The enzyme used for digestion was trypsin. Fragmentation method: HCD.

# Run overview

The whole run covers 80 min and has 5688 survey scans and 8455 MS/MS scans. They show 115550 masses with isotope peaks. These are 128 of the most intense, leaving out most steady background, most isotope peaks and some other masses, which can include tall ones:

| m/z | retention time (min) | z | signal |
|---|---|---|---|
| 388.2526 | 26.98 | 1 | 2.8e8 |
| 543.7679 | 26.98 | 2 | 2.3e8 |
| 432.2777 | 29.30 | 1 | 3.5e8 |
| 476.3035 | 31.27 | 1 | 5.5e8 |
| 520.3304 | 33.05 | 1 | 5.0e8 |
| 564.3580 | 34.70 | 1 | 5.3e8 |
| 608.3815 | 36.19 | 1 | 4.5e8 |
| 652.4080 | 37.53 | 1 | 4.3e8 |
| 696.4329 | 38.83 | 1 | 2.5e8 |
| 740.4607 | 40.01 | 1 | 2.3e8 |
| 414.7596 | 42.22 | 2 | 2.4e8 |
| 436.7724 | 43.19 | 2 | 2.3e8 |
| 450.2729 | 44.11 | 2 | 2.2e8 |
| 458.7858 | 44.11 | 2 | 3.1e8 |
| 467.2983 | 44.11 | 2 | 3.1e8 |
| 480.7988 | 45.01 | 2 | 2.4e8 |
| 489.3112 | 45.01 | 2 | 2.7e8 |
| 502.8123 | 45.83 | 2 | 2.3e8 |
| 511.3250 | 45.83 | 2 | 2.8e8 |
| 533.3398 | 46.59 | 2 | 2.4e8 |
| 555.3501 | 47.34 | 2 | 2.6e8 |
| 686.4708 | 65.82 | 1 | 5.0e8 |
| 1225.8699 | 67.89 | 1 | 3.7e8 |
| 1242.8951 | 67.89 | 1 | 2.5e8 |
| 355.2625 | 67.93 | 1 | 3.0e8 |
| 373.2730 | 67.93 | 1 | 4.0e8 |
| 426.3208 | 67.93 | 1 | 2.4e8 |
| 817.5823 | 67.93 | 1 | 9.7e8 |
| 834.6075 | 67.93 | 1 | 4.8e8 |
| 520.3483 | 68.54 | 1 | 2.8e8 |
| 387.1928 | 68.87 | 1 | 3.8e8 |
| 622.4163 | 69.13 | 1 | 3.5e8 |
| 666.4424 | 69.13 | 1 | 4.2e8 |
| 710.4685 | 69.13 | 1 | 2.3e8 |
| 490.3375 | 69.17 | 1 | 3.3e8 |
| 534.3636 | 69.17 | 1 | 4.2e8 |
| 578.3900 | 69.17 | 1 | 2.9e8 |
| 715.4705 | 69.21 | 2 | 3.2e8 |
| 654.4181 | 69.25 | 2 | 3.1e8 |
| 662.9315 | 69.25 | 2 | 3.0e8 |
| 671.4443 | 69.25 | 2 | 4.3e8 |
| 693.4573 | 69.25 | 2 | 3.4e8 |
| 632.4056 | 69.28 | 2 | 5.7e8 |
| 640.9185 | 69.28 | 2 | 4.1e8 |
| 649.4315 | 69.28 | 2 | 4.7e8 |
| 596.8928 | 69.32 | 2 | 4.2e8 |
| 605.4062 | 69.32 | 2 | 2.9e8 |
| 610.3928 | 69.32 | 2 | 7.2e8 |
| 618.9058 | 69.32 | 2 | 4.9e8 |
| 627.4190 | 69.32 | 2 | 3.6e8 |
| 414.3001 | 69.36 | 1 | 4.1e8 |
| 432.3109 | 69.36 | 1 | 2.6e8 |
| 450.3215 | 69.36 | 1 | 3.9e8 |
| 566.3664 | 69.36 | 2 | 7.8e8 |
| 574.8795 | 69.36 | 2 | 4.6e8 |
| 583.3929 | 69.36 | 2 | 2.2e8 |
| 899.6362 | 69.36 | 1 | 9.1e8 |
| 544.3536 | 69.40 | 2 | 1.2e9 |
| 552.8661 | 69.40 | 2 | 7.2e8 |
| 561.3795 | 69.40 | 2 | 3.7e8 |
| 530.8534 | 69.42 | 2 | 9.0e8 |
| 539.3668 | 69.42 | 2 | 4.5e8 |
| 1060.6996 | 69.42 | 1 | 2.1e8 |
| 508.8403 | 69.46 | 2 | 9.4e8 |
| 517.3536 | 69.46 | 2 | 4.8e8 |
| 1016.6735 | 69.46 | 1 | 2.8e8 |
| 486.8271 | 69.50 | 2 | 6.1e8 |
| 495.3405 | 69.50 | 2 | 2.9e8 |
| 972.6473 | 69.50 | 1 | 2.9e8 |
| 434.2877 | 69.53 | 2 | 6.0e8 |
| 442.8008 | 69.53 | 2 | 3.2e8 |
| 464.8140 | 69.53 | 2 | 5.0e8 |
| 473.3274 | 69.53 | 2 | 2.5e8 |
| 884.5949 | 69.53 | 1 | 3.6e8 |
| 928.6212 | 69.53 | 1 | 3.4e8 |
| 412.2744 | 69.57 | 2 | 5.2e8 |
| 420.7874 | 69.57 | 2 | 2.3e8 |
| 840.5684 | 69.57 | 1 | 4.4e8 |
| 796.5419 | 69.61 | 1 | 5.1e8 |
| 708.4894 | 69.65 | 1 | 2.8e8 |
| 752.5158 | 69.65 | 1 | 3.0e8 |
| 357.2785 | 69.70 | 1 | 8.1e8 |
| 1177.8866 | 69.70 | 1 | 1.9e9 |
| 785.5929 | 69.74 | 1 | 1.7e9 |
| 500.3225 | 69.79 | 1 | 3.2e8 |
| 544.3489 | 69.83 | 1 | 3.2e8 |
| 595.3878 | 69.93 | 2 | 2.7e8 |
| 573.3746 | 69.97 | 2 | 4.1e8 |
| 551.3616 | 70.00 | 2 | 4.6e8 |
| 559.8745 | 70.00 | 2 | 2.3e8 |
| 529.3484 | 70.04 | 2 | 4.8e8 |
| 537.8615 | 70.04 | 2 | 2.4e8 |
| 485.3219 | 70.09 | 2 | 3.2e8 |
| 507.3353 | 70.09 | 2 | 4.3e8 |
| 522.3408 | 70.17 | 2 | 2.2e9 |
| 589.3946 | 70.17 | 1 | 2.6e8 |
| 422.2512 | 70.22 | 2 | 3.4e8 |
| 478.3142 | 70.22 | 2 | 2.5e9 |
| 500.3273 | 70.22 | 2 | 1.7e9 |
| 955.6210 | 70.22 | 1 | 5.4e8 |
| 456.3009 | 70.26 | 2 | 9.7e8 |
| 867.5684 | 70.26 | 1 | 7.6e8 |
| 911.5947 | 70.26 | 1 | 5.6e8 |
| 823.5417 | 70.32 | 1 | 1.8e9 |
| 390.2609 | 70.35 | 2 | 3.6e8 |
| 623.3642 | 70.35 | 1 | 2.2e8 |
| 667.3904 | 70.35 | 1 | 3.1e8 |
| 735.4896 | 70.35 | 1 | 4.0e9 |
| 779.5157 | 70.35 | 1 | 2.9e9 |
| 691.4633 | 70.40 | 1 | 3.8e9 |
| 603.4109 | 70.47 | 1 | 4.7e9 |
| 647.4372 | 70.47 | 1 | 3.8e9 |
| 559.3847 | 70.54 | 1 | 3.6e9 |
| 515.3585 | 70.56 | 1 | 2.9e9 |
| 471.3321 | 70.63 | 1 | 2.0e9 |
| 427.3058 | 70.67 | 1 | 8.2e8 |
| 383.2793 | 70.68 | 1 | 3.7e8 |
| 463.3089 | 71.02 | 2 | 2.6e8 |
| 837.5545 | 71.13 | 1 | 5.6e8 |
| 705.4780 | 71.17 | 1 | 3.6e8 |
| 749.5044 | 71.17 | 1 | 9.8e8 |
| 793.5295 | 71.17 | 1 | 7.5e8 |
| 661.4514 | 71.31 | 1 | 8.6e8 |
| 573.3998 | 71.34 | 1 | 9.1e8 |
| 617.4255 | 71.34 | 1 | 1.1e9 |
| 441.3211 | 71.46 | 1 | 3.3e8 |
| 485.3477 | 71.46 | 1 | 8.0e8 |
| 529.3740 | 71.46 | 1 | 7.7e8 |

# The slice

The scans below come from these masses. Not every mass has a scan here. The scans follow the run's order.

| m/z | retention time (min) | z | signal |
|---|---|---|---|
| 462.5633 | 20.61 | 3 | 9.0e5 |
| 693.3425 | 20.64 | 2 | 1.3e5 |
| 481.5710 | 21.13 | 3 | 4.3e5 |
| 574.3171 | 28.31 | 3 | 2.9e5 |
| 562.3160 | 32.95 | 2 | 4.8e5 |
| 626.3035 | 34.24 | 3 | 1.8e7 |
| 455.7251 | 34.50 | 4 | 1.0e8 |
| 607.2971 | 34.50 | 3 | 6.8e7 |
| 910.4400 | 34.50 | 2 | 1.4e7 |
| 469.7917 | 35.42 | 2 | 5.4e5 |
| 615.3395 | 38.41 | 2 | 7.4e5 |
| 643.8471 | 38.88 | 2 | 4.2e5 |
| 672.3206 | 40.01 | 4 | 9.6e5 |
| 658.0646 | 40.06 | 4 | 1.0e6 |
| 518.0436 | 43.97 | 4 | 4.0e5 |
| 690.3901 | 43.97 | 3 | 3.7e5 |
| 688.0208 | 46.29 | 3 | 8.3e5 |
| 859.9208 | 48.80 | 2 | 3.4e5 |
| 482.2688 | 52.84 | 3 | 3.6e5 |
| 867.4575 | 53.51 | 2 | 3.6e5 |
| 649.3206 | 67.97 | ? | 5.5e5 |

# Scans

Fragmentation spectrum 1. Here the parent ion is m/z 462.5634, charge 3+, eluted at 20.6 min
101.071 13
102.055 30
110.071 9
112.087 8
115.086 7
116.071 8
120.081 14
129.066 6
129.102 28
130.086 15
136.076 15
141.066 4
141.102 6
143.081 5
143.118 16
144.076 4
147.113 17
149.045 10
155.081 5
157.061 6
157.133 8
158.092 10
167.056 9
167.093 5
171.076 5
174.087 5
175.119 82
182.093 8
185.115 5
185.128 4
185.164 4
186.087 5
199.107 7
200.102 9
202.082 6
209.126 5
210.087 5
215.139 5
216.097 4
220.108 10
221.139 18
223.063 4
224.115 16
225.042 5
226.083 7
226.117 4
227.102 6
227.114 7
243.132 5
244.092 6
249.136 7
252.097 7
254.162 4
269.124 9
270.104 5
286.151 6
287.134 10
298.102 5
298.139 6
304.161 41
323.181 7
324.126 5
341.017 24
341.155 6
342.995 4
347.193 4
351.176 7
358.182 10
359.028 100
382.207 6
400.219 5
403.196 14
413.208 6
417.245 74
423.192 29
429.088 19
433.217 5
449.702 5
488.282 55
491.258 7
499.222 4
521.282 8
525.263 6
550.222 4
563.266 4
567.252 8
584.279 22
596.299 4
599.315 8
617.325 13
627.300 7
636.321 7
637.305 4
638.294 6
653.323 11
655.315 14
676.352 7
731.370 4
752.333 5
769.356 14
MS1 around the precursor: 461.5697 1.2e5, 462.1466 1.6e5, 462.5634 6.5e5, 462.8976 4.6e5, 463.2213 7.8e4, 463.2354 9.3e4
Fragment ions: y(1) (175.119) | y(2) (304.161) | y(3) (417.245) | y(3)++ (209.126) | y(4) (488.282) | y(5) (617.325) | y(6) (731.370) | y(11)++ (636.321) | b(2) (202.082) | b(3) (358.182) | b(5) (584.279) | b(6) (655.315) | b(7) (769.356) | b(8)++ (449.702) | y(1)-NH3 (158.092) | y(2)-H2O (286.151) | y(2)-NH3 (287.134) | y(3)-NH3 (400.219) | y(5)-H2O (599.315) | b(3)-NH3 (341.155) | b(5)-NH3 (567.252) | b(6)-H2O (637.305) | b(6)-NH3 (638.294) | b(7)-NH3 (752.333) | a(2) (174.087) | int. PEA (298.139) | immonium E (102.055) | immonium R-NH3 (112.087)
Best hit: NSRPEANEALER
Match probability: 0.99

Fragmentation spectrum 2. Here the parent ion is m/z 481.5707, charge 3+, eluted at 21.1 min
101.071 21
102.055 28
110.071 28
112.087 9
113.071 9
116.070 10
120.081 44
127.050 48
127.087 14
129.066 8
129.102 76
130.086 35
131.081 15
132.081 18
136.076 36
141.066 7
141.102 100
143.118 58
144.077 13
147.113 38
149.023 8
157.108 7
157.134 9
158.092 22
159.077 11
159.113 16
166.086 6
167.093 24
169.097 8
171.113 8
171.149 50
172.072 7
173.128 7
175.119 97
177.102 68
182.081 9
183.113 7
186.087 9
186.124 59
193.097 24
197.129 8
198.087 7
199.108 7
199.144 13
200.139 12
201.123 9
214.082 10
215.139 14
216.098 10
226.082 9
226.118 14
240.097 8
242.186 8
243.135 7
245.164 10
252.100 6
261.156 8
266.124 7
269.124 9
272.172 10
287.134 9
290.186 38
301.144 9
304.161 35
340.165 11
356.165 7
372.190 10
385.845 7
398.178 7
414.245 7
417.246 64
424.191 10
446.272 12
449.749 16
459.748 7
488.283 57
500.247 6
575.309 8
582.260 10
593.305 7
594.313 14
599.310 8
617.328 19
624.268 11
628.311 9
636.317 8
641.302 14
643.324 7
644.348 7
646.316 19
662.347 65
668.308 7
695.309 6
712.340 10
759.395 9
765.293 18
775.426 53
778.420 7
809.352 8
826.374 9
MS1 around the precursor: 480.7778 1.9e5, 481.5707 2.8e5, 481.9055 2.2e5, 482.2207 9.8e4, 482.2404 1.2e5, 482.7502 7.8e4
Compared with scan 1, this peptide measures about 57.02 Da heavier. Recurring here: scan 1's y(1), y(2), y(3), y(4), y(5) and y(11)++. Moved by the same mass: that scan's b(5) to 641.302, b(6) to 712.340, b(7) to 826.374.
Fragment ions: y(1) (175.119) | y(2) (304.161) | y(3) (417.246) | y(4) (488.283) | y(5) (617.328) | y(11)++ (636.317) | b(1) (172.072) | b(5) (641.302) | b(6) (712.340) | b(7) (826.374) | y(1)-H2O (157.108) | y(1)-NH3 (158.092) | y(2)-NH3 (287.134) | y(5)-H2O (599.310) | b(3)-NH3 (398.178) | b(5)-NH3 (624.268) | b(6)-NH3 (695.309) | b(7)-NH3 (809.352) | a(1) (144.077) | immonium E (102.055) | immonium R-NH3 (112.087)
Best hit: [Carbamidomethyl]-NSRPEANEALER
Match probability: 0.85
Next best: none of these (confidence 0.15)

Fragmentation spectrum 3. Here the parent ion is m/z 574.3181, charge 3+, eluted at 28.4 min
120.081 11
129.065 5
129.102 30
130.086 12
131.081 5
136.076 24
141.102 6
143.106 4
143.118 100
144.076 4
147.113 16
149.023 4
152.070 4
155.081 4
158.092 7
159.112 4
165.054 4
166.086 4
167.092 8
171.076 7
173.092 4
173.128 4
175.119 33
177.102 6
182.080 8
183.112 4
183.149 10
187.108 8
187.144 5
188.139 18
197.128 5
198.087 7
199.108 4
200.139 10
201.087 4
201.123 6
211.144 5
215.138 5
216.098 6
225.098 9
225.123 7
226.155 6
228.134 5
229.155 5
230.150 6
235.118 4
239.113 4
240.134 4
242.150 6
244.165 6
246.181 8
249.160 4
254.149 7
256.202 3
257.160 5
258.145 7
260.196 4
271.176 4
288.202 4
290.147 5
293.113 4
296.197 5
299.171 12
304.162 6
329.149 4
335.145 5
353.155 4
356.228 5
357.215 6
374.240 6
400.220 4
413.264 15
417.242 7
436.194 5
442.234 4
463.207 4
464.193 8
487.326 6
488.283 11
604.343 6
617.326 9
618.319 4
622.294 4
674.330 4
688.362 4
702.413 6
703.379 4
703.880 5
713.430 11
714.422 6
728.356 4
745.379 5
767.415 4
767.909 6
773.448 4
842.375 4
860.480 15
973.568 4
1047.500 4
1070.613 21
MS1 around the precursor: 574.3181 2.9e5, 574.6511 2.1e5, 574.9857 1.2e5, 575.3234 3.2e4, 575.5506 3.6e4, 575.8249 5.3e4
Fragment ions: y(1) (147.113) | y(2) (246.181) | y(3) (374.240) | y(4) (487.326) | y(4)++ (244.165) | y(6) (702.413) | y(7) (773.448) | y(8) (860.480) | y(9) (973.568) | y(10) (1070.613) | y(11)++ (604.343) | b(2) (299.171) | y(1)-H2O (129.102) | y(1)-NH3 (130.086) | y(2)-NH3 (229.155) | y(3)-H2O (356.228) | y(3)-NH3 (357.215) | y(13)-NH3++ (703.379) | a(1) (143.118) | a(2) (271.176) | int. QSH-H2O (335.145) | int. QSH (353.155) | int. ASQI (400.220) | y(13)-NH3++ 13C (703.880)
Best hit: [Carbamidomethyl]-LQQSHPLSASQIQVK
Match probability: 0.70
Next best: none of these (confidence 0.30)

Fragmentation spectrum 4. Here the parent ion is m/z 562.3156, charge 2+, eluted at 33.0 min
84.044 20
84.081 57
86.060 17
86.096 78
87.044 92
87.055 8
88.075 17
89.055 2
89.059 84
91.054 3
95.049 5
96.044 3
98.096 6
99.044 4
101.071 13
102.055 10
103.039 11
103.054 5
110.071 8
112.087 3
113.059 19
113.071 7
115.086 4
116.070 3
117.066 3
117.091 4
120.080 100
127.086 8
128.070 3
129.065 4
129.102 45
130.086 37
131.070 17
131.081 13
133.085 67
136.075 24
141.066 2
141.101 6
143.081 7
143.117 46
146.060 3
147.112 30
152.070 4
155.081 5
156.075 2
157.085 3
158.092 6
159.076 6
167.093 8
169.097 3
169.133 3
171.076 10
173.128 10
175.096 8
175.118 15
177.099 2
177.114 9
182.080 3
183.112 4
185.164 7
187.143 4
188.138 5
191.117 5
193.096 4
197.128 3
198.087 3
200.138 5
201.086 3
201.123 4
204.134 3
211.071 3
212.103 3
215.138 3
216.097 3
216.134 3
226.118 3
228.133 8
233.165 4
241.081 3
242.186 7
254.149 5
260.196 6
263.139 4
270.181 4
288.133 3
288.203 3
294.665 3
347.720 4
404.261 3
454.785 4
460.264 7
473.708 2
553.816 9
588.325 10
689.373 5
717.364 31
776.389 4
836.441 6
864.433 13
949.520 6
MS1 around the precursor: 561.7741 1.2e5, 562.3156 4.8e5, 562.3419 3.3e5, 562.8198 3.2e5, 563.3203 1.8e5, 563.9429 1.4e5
Fragment ions: y(1) (147.112) | y(2) (260.196) | b(3) (460.264) | b(4) (588.325) | b(4)++ (294.665) | b(5) (717.364) | b(6) (864.433) | y(1)-H2O (129.102) | y(1)-NH3 (130.086) | y(2)-H2O (242.186) | a(5) (689.373) | a(6) (836.441) | immonium E-H2O (84.044) | immonium K-NH3 (84.081) | immonium L/I (86.096) | immonium Q (101.071) | immonium E (102.055) | immonium R-NH3 (112.087) | immonium F (120.080)
Best hit: [Carbamidomethyl]-RVFQEFIK
Match probability: 0.30
Next best: none of these (confidence 0.70)

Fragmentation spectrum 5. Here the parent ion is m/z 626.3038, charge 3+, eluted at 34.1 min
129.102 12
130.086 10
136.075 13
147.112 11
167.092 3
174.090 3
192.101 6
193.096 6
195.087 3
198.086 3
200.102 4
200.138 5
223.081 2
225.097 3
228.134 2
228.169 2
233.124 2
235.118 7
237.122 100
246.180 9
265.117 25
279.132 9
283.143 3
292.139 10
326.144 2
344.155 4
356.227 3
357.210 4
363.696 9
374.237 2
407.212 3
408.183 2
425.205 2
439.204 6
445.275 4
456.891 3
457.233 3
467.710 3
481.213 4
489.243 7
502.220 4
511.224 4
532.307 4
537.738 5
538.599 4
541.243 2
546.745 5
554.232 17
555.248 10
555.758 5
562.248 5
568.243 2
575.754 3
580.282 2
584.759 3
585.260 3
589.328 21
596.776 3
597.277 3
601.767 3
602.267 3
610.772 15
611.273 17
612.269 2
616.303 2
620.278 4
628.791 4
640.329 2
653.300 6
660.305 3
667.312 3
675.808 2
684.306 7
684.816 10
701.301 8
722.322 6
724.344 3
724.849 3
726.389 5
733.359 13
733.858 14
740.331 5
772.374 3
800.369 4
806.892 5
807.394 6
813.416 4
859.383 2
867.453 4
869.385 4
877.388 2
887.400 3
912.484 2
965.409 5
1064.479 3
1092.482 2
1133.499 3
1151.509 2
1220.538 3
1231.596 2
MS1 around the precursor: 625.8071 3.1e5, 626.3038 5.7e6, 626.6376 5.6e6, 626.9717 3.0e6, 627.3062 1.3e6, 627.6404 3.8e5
Fragment ions: y(1) (147.112) | y(2) (246.180) | y(3) (374.237) | y(4) (445.275) | y(5) (532.307) | y(6) (589.328) | y(7) (726.389) | y(7)++ (363.696) | y(8) (813.416) | y(8)++ (407.212) | y(9) (912.484) | y(11) (1231.596) | y(11)++ (616.303) | y(13)++ (733.359) | y(13)+++ (489.243) | y(14)++ (806.892) | b(2) (265.117) | b(7) (965.409) | b(8) (1064.479) | b(9) (1151.509) | y(1)-H2O (129.102) | y(1)-NH3 (130.086) | y(2)-H2O (228.169) | y(3)-H2O (356.227) | y(3)-NH3 (357.210) | y(13)-NH3++ (724.849) | b(9)-H2O (1133.499) | a(2) (237.122) | int. HG-CO (167.092) | int. HG (195.087) | int. AQ (200.102) | int. QV-CO (200.138) | int. SH (225.097) | int. QV (228.134) | int. PH (235.118) | int. GSAQ (344.155) | int. PHFD[Carbamidomethyl] (554.232) | int. PHFD[Carbamidomethyl]V (653.300) | int. PHFD[Carbamidomethyl]VS (740.331) | immonium Y (136.075) | y(13)++ 13C (733.858) | y(14)++ 13C (807.394)
Best hit: TYFPHFD[Carbamidomethyl]VSHGSAQVK
Match probability: 0.65
Next best: TYFPH[Carbamidomethyl]FDVSHGSAQVK (confidence 0.05); none of these (confidence 0.30)
Positional isomers that this scan does not fully resolve.

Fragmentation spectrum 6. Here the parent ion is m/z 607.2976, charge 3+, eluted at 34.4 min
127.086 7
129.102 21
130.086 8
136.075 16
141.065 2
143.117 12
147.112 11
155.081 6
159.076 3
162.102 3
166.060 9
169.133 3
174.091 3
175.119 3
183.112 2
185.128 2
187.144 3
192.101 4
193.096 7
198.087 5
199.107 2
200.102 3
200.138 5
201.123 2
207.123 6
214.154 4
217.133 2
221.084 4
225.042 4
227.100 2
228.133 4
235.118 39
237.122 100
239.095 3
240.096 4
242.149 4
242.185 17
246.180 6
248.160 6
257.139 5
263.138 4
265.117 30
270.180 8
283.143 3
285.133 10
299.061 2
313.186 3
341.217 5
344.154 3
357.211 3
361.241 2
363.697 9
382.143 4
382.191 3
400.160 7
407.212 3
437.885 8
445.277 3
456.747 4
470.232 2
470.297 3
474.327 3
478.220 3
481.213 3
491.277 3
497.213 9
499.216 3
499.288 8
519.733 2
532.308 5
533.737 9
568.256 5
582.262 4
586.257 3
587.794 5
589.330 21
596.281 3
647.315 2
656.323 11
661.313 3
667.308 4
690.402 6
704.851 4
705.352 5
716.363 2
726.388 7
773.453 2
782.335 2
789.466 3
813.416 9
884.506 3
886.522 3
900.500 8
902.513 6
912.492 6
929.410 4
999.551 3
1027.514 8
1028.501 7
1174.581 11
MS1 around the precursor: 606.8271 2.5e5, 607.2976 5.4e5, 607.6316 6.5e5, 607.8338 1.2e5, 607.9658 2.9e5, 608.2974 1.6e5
Fragment ions: y(1) (147.112) | y(2) (246.180) | y(4) (445.277) | y(5) (532.308) | y(6) (589.330) | y(7) (726.388) | y(7)++ (363.697) | y(8) (813.416) | y(8)++ (407.212) | y(9) (912.492) | y(9)++ (456.747) | y(10) (1027.514) | y(11) (1174.581) | y(11)++ (587.794) | y(12)++ (656.323) | y(13)++ (704.851) | y(13)+++ (470.232) | b(2) (265.117) | y(1)-H2O (129.102) | y(1)-NH3 (130.086) | y(3)-NH3 (357.211) | y(12)-H2O++ (647.315) | a(2) (237.122) | int. SA-H2O (141.065) | int. SA (159.076) | int. AQ (200.102) | int. QV-CO (200.138) | int. PH-CO (207.123) | int. QV (228.133) | int. PH (235.118) | int. HF-CO (257.139) | int. HF (285.133) | int. GSAQ (344.154) | int. HFD (400.160) | int. PHFD (497.213) | int. PHFDV (596.281) | immonium Y (136.075) | y(13)++ 13C (705.352)
Best hit: TYFPHFDVSHGSAQVK
Match probability: 0.99

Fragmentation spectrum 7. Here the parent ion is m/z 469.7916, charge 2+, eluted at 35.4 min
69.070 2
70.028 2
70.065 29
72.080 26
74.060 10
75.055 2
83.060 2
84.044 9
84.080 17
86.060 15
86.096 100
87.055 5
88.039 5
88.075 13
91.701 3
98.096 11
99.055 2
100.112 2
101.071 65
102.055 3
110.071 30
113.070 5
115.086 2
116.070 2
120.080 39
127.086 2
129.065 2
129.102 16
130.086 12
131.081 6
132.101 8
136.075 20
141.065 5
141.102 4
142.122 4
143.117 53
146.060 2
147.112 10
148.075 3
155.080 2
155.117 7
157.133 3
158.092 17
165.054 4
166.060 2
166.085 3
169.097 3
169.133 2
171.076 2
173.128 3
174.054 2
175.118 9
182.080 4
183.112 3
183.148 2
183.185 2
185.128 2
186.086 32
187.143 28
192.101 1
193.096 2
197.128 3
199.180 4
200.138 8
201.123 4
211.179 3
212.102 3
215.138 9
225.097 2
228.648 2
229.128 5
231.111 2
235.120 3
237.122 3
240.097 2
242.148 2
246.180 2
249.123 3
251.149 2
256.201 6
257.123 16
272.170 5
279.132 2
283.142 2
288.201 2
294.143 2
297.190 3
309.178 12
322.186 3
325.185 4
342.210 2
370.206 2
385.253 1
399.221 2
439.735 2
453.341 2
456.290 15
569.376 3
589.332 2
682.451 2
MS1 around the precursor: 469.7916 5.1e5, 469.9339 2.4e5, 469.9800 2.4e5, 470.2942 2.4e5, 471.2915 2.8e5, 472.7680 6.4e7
Fragment ions: y(1) (175.118) | y(2) (288.201) | y(4) (456.290) | y(4)++ (228.648) | y(5) (569.376) | y(6) (682.451) | b(1) (129.065) | b(2) (186.086) | b(3) (257.123) | b(4) (370.206) | y(3)-NH3 (342.210) | a(1) (101.071) | a(2) (158.092) | a(3) (229.128) | int. GAL (242.148) | immonium P (70.065) | immonium L/I (86.096)
Best hit: [Carbamidomethyl]-AGALLPAIR
Match probability: 0.70
Next best: none of these (confidence 0.30)

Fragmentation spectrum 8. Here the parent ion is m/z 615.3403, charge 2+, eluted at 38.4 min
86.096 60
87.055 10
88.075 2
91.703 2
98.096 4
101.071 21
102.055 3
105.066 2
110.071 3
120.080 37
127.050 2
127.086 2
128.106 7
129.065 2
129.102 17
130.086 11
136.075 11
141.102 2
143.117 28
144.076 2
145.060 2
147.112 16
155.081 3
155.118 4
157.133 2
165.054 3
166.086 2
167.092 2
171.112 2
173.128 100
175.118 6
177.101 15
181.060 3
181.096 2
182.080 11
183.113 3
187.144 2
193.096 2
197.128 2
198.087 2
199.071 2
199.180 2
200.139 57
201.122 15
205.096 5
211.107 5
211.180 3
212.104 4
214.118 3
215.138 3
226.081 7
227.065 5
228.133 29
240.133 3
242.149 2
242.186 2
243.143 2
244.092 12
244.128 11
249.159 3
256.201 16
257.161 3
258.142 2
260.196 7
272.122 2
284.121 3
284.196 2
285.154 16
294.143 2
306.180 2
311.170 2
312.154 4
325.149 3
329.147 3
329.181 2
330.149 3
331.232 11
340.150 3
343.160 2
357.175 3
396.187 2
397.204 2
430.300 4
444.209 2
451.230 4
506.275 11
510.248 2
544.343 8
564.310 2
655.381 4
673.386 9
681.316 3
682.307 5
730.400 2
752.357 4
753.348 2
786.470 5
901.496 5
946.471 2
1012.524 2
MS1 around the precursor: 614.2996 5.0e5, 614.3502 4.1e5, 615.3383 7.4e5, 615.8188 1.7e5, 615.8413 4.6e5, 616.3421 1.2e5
Fragment ions: y(1) (147.112) | y(2) (260.196) | y(3) (331.232) | y(4) (430.300) | y(5) (544.343) | y(6) (673.386) | y(7) (786.470) | y(8) (901.496) | b(2) (201.122) | b(3) (329.181) | b(4) (444.209) | y(1)-H2O (129.102) | y(1)-NH3 (130.086) | y(2)-H2O (242.186) | y(6)-H2O (655.381) | y(9)-NH3 (1012.524) | y(9)-H2O++ (506.275) | b(2)-H2O (183.113) | b(3)-H2O (311.170) | b(3)-NH3 (312.154) | a(2) (173.128) | int. VAL (284.196) | int. NVA (285.154) | int. ENV-H2O (325.149) | int. ENV (343.160) | int. IQD (357.175) | immonium L/I (86.096) | immonium N (87.055) | immonium Q (101.071) | immonium E (102.055)
Best hit: SIQDIENVALK
Match probability: 0.99

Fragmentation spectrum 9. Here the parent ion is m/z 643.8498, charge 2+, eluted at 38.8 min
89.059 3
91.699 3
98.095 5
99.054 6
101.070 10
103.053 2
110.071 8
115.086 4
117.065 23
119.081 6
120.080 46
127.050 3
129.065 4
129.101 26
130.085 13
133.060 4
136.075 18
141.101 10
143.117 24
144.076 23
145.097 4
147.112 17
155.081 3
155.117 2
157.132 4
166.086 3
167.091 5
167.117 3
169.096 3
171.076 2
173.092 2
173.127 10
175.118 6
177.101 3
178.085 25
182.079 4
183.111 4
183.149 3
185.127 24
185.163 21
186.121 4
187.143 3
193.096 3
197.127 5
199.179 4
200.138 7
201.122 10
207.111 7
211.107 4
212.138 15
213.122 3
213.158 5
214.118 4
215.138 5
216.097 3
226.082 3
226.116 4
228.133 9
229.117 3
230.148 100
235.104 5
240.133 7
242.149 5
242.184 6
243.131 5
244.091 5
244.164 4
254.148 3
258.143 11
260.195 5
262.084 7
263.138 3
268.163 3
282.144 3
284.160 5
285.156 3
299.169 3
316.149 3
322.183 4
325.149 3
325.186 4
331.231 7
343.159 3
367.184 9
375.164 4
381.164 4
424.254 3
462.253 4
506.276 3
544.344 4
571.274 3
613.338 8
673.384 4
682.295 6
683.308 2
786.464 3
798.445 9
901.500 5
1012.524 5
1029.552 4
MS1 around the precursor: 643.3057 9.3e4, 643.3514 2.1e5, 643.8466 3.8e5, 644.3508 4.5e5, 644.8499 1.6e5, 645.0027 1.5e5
Compared with scan 8, this peptide measures about 57.02 Da heavier. Recurring here: scan 8's y(1), y(2), y(3), y(5), y(6), y(7) and y(8). Shifted by that mass: scan 8's b(2) to 258.143.
Fragment ions: y(1) (147.112) | y(2) (260.195) | y(3) (331.231) | y(5) (544.344) | y(6) (673.384) | y(7) (786.464) | y(8) (901.500) | y(9) (1029.552) | b(2) (258.143) | y(1)-H2O (129.101) | y(1)-NH3 (130.085) | y(2)-H2O (242.184) | y(9)-NH3 (1012.524) | y(9)-H2O++ (506.276) | b(2)-H2O (240.133) | a(1) (117.065) | a(2) (230.148) | int. NVA (285.156) | int. ENV-H2O (325.149) | int. ENV (343.159) | immonium Q (101.070)
Best hit: [Carbamidomethyl]-SIQDIENVALK
Match probability: 0.70
Next best: none of these (confidence 0.30)

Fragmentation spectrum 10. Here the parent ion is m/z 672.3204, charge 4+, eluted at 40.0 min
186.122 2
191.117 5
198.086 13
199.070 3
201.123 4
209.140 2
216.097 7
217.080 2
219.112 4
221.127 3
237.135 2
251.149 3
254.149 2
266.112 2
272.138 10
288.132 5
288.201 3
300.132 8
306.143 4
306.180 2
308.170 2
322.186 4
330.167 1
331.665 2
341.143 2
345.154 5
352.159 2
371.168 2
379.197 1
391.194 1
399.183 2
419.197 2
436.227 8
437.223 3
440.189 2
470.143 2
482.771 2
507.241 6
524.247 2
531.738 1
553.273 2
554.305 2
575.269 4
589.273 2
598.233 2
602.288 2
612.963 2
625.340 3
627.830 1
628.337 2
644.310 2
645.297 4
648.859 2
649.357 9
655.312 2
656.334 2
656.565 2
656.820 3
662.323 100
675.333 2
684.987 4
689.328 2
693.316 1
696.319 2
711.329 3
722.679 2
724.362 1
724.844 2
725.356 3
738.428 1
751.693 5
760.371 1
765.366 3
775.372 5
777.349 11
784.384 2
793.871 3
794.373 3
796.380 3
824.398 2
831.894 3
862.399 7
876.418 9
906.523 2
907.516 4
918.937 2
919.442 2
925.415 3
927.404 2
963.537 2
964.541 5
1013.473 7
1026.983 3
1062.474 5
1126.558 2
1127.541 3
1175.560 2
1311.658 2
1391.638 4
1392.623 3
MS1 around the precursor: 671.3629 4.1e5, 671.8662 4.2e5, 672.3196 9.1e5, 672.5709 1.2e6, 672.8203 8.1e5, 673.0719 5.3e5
Fragment ions: no assignments
Best hit: not identified

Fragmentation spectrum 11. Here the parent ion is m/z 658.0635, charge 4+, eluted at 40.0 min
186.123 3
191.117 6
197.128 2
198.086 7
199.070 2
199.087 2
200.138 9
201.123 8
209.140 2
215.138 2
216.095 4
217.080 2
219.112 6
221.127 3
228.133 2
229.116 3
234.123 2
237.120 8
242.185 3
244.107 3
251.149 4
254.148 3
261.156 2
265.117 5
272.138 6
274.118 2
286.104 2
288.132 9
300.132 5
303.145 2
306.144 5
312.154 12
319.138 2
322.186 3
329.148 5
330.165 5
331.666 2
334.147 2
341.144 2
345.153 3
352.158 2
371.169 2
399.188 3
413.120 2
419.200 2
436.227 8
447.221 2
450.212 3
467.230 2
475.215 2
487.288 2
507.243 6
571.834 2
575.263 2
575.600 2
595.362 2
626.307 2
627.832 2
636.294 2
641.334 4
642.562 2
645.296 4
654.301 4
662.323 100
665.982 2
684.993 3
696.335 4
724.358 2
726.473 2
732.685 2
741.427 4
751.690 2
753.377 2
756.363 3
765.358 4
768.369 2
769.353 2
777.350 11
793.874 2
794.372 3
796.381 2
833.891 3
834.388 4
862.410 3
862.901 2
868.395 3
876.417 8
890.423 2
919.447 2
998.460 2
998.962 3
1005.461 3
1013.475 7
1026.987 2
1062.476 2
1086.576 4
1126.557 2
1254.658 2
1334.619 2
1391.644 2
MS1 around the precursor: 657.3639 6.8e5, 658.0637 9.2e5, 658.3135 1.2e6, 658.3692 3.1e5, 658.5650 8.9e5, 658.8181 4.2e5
Fragment ions: y(2) (322.186) | y(3) (436.227) | y(5) (662.323) | y(5)++ (331.666) | y(6) (777.350) | y(7) (876.417) | y(8) (1013.475) | y(8)++ (507.243) | y(9) (1126.557) | y(10) (1254.658) | y(10)++ (627.832) | y(12)++ (765.358) | y(13)++ (833.891) | y(14)++ (890.423) | y(16)++ (998.460) | y(16)+++ (665.982) | y(18)+++ (732.685) | y(19)+++ (756.363) | b(2) (216.095) | y(3)-NH3 (419.200) | y(5)-NH3 (645.296) | b(2)-H2O (198.086) | b(3)-H2O (345.153) | int. FA-CO (191.117) | int. SE-H2O (199.070) | int. SL (201.123) | int. SE (217.080) | int. FA (219.112) | int. KL (242.185) | int. LH (251.149) | int. FAS-H2O (288.132) | int. FAS (306.144) | int. VDP (312.154) | int. LSE (330.165) | int. PEN (341.144) | int. HVD (352.158) | int. HC[Carbamidomethyl]D (413.120) | y(13)++ 13C (834.388) | y(16)++ 13C (998.962)
Best hit: [Carbamidomethyl]-GTFASLSELHC[Carbamidomethyl]DKLHVDPENFR
Match probability: 0.75
Next best: none of these (confidence 0.25)

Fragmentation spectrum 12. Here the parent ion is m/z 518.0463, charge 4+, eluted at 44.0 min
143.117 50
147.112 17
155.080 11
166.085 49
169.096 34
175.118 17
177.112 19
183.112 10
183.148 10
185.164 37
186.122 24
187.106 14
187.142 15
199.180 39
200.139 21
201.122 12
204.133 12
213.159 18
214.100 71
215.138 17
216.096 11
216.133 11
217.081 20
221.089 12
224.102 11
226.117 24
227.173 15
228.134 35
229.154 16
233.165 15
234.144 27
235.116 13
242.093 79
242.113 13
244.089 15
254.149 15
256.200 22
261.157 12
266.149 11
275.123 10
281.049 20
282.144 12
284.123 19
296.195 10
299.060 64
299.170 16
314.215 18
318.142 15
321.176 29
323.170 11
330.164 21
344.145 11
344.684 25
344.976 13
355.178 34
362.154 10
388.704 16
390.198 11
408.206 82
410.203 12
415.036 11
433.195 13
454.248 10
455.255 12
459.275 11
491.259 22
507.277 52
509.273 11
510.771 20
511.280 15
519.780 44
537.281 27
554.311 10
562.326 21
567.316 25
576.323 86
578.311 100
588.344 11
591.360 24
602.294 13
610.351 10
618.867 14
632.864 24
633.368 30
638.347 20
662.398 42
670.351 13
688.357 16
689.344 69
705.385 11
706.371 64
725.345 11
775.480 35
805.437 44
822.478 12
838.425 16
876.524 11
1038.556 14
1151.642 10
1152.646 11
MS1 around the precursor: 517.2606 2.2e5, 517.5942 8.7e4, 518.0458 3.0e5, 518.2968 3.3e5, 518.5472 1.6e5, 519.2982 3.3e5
Fragment ions: y(1) (147.112) | y(2) (234.144) | y(3) (321.176) | y(4) (408.206) | y(5) (507.277) | y(6) (578.311) | y(7) (706.371) | y(8) (805.437) | b(1) (186.122) | b(2) (314.215) | b(8) (822.478) | b(9)++ (455.255) | b(10) (1038.556) | b(10)++ (519.780) | b(11) (1151.642) | b(11)++ (576.323) | b(12)++ (632.864) | y(2)-H2O (216.133) | y(4)-H2O (390.198) | y(7)-H2O (688.357) | y(7)-NH3 (689.344) | y(7)-H2O++ (344.684) | b(10)-H2O++ (510.771) | b(11)-H2O++ (567.316) | int. GPS-H2O (224.102) | int. PAG (226.117) | int. GPS (242.113) | int. VQA (299.170) | int. PAGP (323.170) | int. SEL (330.164) | int. PAGPS (410.203) | int. PAGPSV (509.273) | b(12)++ 13C (633.368) | b(11) 13C (1152.646)
Best hit: [Carbamidomethyl]-KKPAGPSVSELIVQAVSSSK
Match probability: 0.85
Next best: K[Carbamidomethyl]KPAGPSVSELIVQAVSSSK (confidence 0.05)
Positional isomers that this scan does not fully resolve.

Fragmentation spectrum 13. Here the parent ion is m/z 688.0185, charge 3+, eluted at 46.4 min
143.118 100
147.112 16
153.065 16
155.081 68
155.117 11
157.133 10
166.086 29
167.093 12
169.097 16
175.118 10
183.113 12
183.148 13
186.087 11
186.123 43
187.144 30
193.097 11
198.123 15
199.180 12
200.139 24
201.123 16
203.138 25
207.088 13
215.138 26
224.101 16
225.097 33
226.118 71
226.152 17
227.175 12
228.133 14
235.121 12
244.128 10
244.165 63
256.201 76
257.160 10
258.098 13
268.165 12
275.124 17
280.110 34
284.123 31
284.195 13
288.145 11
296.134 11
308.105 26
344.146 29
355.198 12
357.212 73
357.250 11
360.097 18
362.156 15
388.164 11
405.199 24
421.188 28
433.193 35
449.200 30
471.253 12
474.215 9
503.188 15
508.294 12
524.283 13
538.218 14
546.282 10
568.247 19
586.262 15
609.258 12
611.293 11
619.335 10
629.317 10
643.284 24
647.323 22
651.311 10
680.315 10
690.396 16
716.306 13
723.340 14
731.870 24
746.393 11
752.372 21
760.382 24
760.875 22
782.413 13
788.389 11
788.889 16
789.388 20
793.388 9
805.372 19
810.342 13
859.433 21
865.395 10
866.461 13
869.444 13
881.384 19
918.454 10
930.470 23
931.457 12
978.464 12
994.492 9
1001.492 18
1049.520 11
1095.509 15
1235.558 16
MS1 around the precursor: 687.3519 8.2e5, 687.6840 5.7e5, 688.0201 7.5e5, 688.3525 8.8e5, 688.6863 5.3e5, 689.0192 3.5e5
Fragment ions: y(1) (147.112) | y(2) (244.165) | y(3) (357.250) | y(7) (859.433) | y(8) (930.470) | b(7) (805.372) | b(8) (918.454) | b(3)-H2O++ (186.123) | b(4)-NH3++ (244.128) | b(9)-H2O (1001.492) | b(12)-NH3++ (651.311)
Best hit: KFLDGN[Deamidated]ELTLADC[Carbamidomethyl]NLLPK
Match probability: 0.70
Next best: none of these (confidence 0.30)

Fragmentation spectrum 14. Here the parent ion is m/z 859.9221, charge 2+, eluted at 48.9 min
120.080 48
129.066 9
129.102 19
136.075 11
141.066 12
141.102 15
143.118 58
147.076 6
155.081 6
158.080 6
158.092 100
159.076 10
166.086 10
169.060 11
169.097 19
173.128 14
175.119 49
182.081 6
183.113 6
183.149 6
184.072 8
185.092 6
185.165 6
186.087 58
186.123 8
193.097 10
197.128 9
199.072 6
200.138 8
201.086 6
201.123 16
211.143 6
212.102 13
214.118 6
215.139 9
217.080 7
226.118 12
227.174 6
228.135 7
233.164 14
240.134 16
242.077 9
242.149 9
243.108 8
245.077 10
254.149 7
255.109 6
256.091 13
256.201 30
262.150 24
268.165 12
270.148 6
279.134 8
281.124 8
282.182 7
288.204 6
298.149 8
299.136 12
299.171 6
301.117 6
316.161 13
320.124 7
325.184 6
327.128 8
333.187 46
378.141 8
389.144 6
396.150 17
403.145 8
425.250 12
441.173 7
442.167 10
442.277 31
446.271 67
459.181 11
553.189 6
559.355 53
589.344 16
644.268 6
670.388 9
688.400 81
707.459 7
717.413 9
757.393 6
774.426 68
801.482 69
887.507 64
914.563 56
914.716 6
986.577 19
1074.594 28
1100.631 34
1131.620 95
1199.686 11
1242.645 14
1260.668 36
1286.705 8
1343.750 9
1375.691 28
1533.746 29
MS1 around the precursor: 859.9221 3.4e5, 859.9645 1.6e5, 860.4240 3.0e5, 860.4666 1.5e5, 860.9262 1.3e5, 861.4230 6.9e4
Fragment ions: y(1) (175.119) | y(2) (262.150) | y(3) (333.187) | y(4) (446.271) | y(5) (559.355) | y(6) (688.400) | y(7) (801.482) | y(8) (914.563) | y(9) (1074.594) | y(10) (1131.620) | y(11) (1260.668) | y(12) (1375.691) | y(14) (1533.746) | b(2) (186.087) | b(3) (243.108) | b(5) (459.181) | y(3)-NH3 (316.161) | y(6)-H2O (670.388) | y(11)-H2O (1242.645) | b(5)-H2O (441.173) | a(2) (158.092) | int. AG (129.066) | int. GT-H2O (141.066) | int. GT (159.076) | int. TD-H2O (199.072) | int. TD (217.080) | int. LI (227.174) | int. DE (245.077) | int. GTDE (403.145)
Best hit: [Carbamidomethyl]-GAGTDEGC[Carbamidomethyl]LIEILASR
Match probability: 0.70
Next best: none of these (confidence 0.30)

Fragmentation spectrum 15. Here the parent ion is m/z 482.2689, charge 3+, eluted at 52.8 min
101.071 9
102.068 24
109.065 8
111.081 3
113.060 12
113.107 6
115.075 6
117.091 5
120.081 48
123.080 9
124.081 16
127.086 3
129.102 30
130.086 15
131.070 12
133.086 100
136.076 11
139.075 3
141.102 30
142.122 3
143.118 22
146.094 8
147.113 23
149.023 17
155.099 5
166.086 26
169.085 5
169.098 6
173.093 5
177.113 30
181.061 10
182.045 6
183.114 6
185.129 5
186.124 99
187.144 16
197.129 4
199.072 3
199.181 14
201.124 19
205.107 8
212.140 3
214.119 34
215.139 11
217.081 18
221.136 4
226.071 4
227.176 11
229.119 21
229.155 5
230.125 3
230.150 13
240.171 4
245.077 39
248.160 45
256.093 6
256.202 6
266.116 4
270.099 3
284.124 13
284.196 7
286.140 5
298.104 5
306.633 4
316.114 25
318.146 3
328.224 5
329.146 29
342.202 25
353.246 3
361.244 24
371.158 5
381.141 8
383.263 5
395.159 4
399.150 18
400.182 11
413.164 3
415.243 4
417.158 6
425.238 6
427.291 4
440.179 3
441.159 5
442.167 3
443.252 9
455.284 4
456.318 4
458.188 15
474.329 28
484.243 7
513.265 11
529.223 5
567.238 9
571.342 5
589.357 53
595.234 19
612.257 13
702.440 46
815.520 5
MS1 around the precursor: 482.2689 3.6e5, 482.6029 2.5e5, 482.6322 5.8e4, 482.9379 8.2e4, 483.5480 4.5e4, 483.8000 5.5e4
Fragment ions: y(1) (147.113) | y(2) (248.160) | y(3) (361.244) | y(4) (474.329) | y(5) (589.357) | y(6) (702.440) | y(7) (815.520) | b(2) (214.119) | b(3) (329.146) | b(4) (458.188) | b(5) (529.223) | y(1)-H2O (129.102) | y(1)-NH3 (130.086) | y(2)-H2O (230.150) | y(4)-H2O (456.318) | y(4)-NH3++ (229.155) | y(5)-H2O (571.342) | b(4)-H2O (440.179) | b(6)-H2O (612.257) | a(2) (186.124) | int. DEA-H2O (298.104) | int. DEA (316.114) | int. TII (328.224) | int. IID (342.202) | int. TIID (443.252) | int. IIDI (455.284)
Best hit: [Carbamidomethyl]-GVDEATIIDILTK
Match probability: 0.70
Next best: none of these (confidence 0.30)

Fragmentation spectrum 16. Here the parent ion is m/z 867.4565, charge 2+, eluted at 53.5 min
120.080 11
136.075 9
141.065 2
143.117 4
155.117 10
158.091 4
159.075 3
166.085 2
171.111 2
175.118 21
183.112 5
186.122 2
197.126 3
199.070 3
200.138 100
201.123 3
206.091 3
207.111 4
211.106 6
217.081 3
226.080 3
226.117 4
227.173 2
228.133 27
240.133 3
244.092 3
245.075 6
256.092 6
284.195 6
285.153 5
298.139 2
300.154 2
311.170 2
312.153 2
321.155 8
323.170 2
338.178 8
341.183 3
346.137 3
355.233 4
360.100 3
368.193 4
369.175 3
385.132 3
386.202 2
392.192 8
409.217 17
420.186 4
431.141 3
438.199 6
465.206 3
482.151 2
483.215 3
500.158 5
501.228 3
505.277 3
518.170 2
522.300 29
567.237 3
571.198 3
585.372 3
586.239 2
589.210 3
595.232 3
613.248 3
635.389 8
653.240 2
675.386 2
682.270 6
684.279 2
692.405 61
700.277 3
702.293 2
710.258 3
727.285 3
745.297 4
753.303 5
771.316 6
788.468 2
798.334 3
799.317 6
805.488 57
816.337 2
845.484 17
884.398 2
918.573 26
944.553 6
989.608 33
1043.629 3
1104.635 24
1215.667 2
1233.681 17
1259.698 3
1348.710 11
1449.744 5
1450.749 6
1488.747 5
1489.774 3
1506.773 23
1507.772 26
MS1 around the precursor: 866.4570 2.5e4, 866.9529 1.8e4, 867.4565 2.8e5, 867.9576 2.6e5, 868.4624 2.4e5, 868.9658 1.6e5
Fragment ions: y(1) (175.118) | y(2) (338.178) | y(3) (409.217) | y(4) (522.300) | y(5) (635.389) | y(6) (692.405) | y(7) (805.488) | y(8) (918.573) | y(9) (989.608) | y(10) (1104.635) | y(11) (1233.681) | y(12) (1348.710) | y(13) (1449.744) | y(14) (1506.773) | b(2) (228.133) | b(3) (285.153) | b(4) (386.202) | b(5) (501.228) | b(7) (745.297) | b(8) (816.337) | y(1)-NH3 (158.091) | y(2)-NH3 (321.155) | y(3)-NH3 (392.192) | y(4)-NH3 (505.277) | y(7)-NH3 (788.468) | y(11)-H2O (1215.667) | b(4)-H2O (368.193) | b(5)-H2O (483.215) | b(7)-H2O (727.285) | a(2) (200.138) | int. GT-H2O (141.065) | int. LG-CO (143.117) | int. GT (159.075) | int. LG (171.111) | int. TD-H2O (199.070) | int. TD (217.081) | int. II (227.173) | int. DE (245.075) | int. IIG (284.195) | int. DAI (300.154) | int. AIIG (355.233) | int. DED (360.100) | int. DEDA (431.141) | immonium Y (136.075) | y(13) 13C (1450.749) | y(14) 13C (1507.772)
Best hit: [Carbamidomethyl]-GLGTDEDAIIGILAYR
Match probability: 0.60
Next best: none of these (confidence 0.40)

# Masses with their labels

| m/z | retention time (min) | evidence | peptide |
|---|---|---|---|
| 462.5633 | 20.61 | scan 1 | NSRPEANEALER |
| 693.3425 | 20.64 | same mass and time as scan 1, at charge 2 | NSRPEANEALER |
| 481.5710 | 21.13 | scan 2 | [Carbamidomethyl]-NSRPEANEALER |
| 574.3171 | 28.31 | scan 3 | [Carbamidomethyl]-LQQSHPLSASQIQVK (uncertain) |
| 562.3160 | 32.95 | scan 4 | [Carbamidomethyl]-RVFQEFIK (only a guess) |
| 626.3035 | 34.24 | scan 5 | TYFPHFD[Carbamidomethyl]VSHGSAQVK (uncertain) |
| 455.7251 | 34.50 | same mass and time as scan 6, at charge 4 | TYFPHFDVSHGSAQVK |
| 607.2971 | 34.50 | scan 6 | TYFPHFDVSHGSAQVK |
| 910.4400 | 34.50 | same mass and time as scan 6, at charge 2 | TYFPHFDVSHGSAQVK |
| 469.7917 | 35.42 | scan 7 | [Carbamidomethyl]-AGALLPAIR (uncertain) |
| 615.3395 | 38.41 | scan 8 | SIQDIENVALK |
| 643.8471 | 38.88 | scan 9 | [Carbamidomethyl]-SIQDIENVALK (uncertain) |
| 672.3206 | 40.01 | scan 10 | not assigned |
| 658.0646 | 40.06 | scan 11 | [Carbamidomethyl]-GTFASLSELHC[Carbamidomethyl]DKLHVDPENFR (uncertain) |
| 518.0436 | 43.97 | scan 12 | [Carbamidomethyl]-KKPAGPSVSELIVQAVSSSK (site uncertain) |
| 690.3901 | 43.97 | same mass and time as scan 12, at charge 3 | [Carbamidomethyl]-KKPAGPSVSELIVQAVSSSK (site uncertain) |
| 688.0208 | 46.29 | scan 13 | KFLDGN[Deamidated]ELTLADC[Carbamidomethyl]NLLPK (uncertain) |
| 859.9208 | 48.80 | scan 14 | [Carbamidomethyl]-GAGTDEGC[Carbamidomethyl]LIEILASR (uncertain) |
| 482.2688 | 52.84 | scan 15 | [Carbamidomethyl]-GVDEATIIDILTK (uncertain) |
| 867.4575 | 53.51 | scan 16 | [Carbamidomethyl]-GLGTDEDAIIGILAYR (uncertain) |
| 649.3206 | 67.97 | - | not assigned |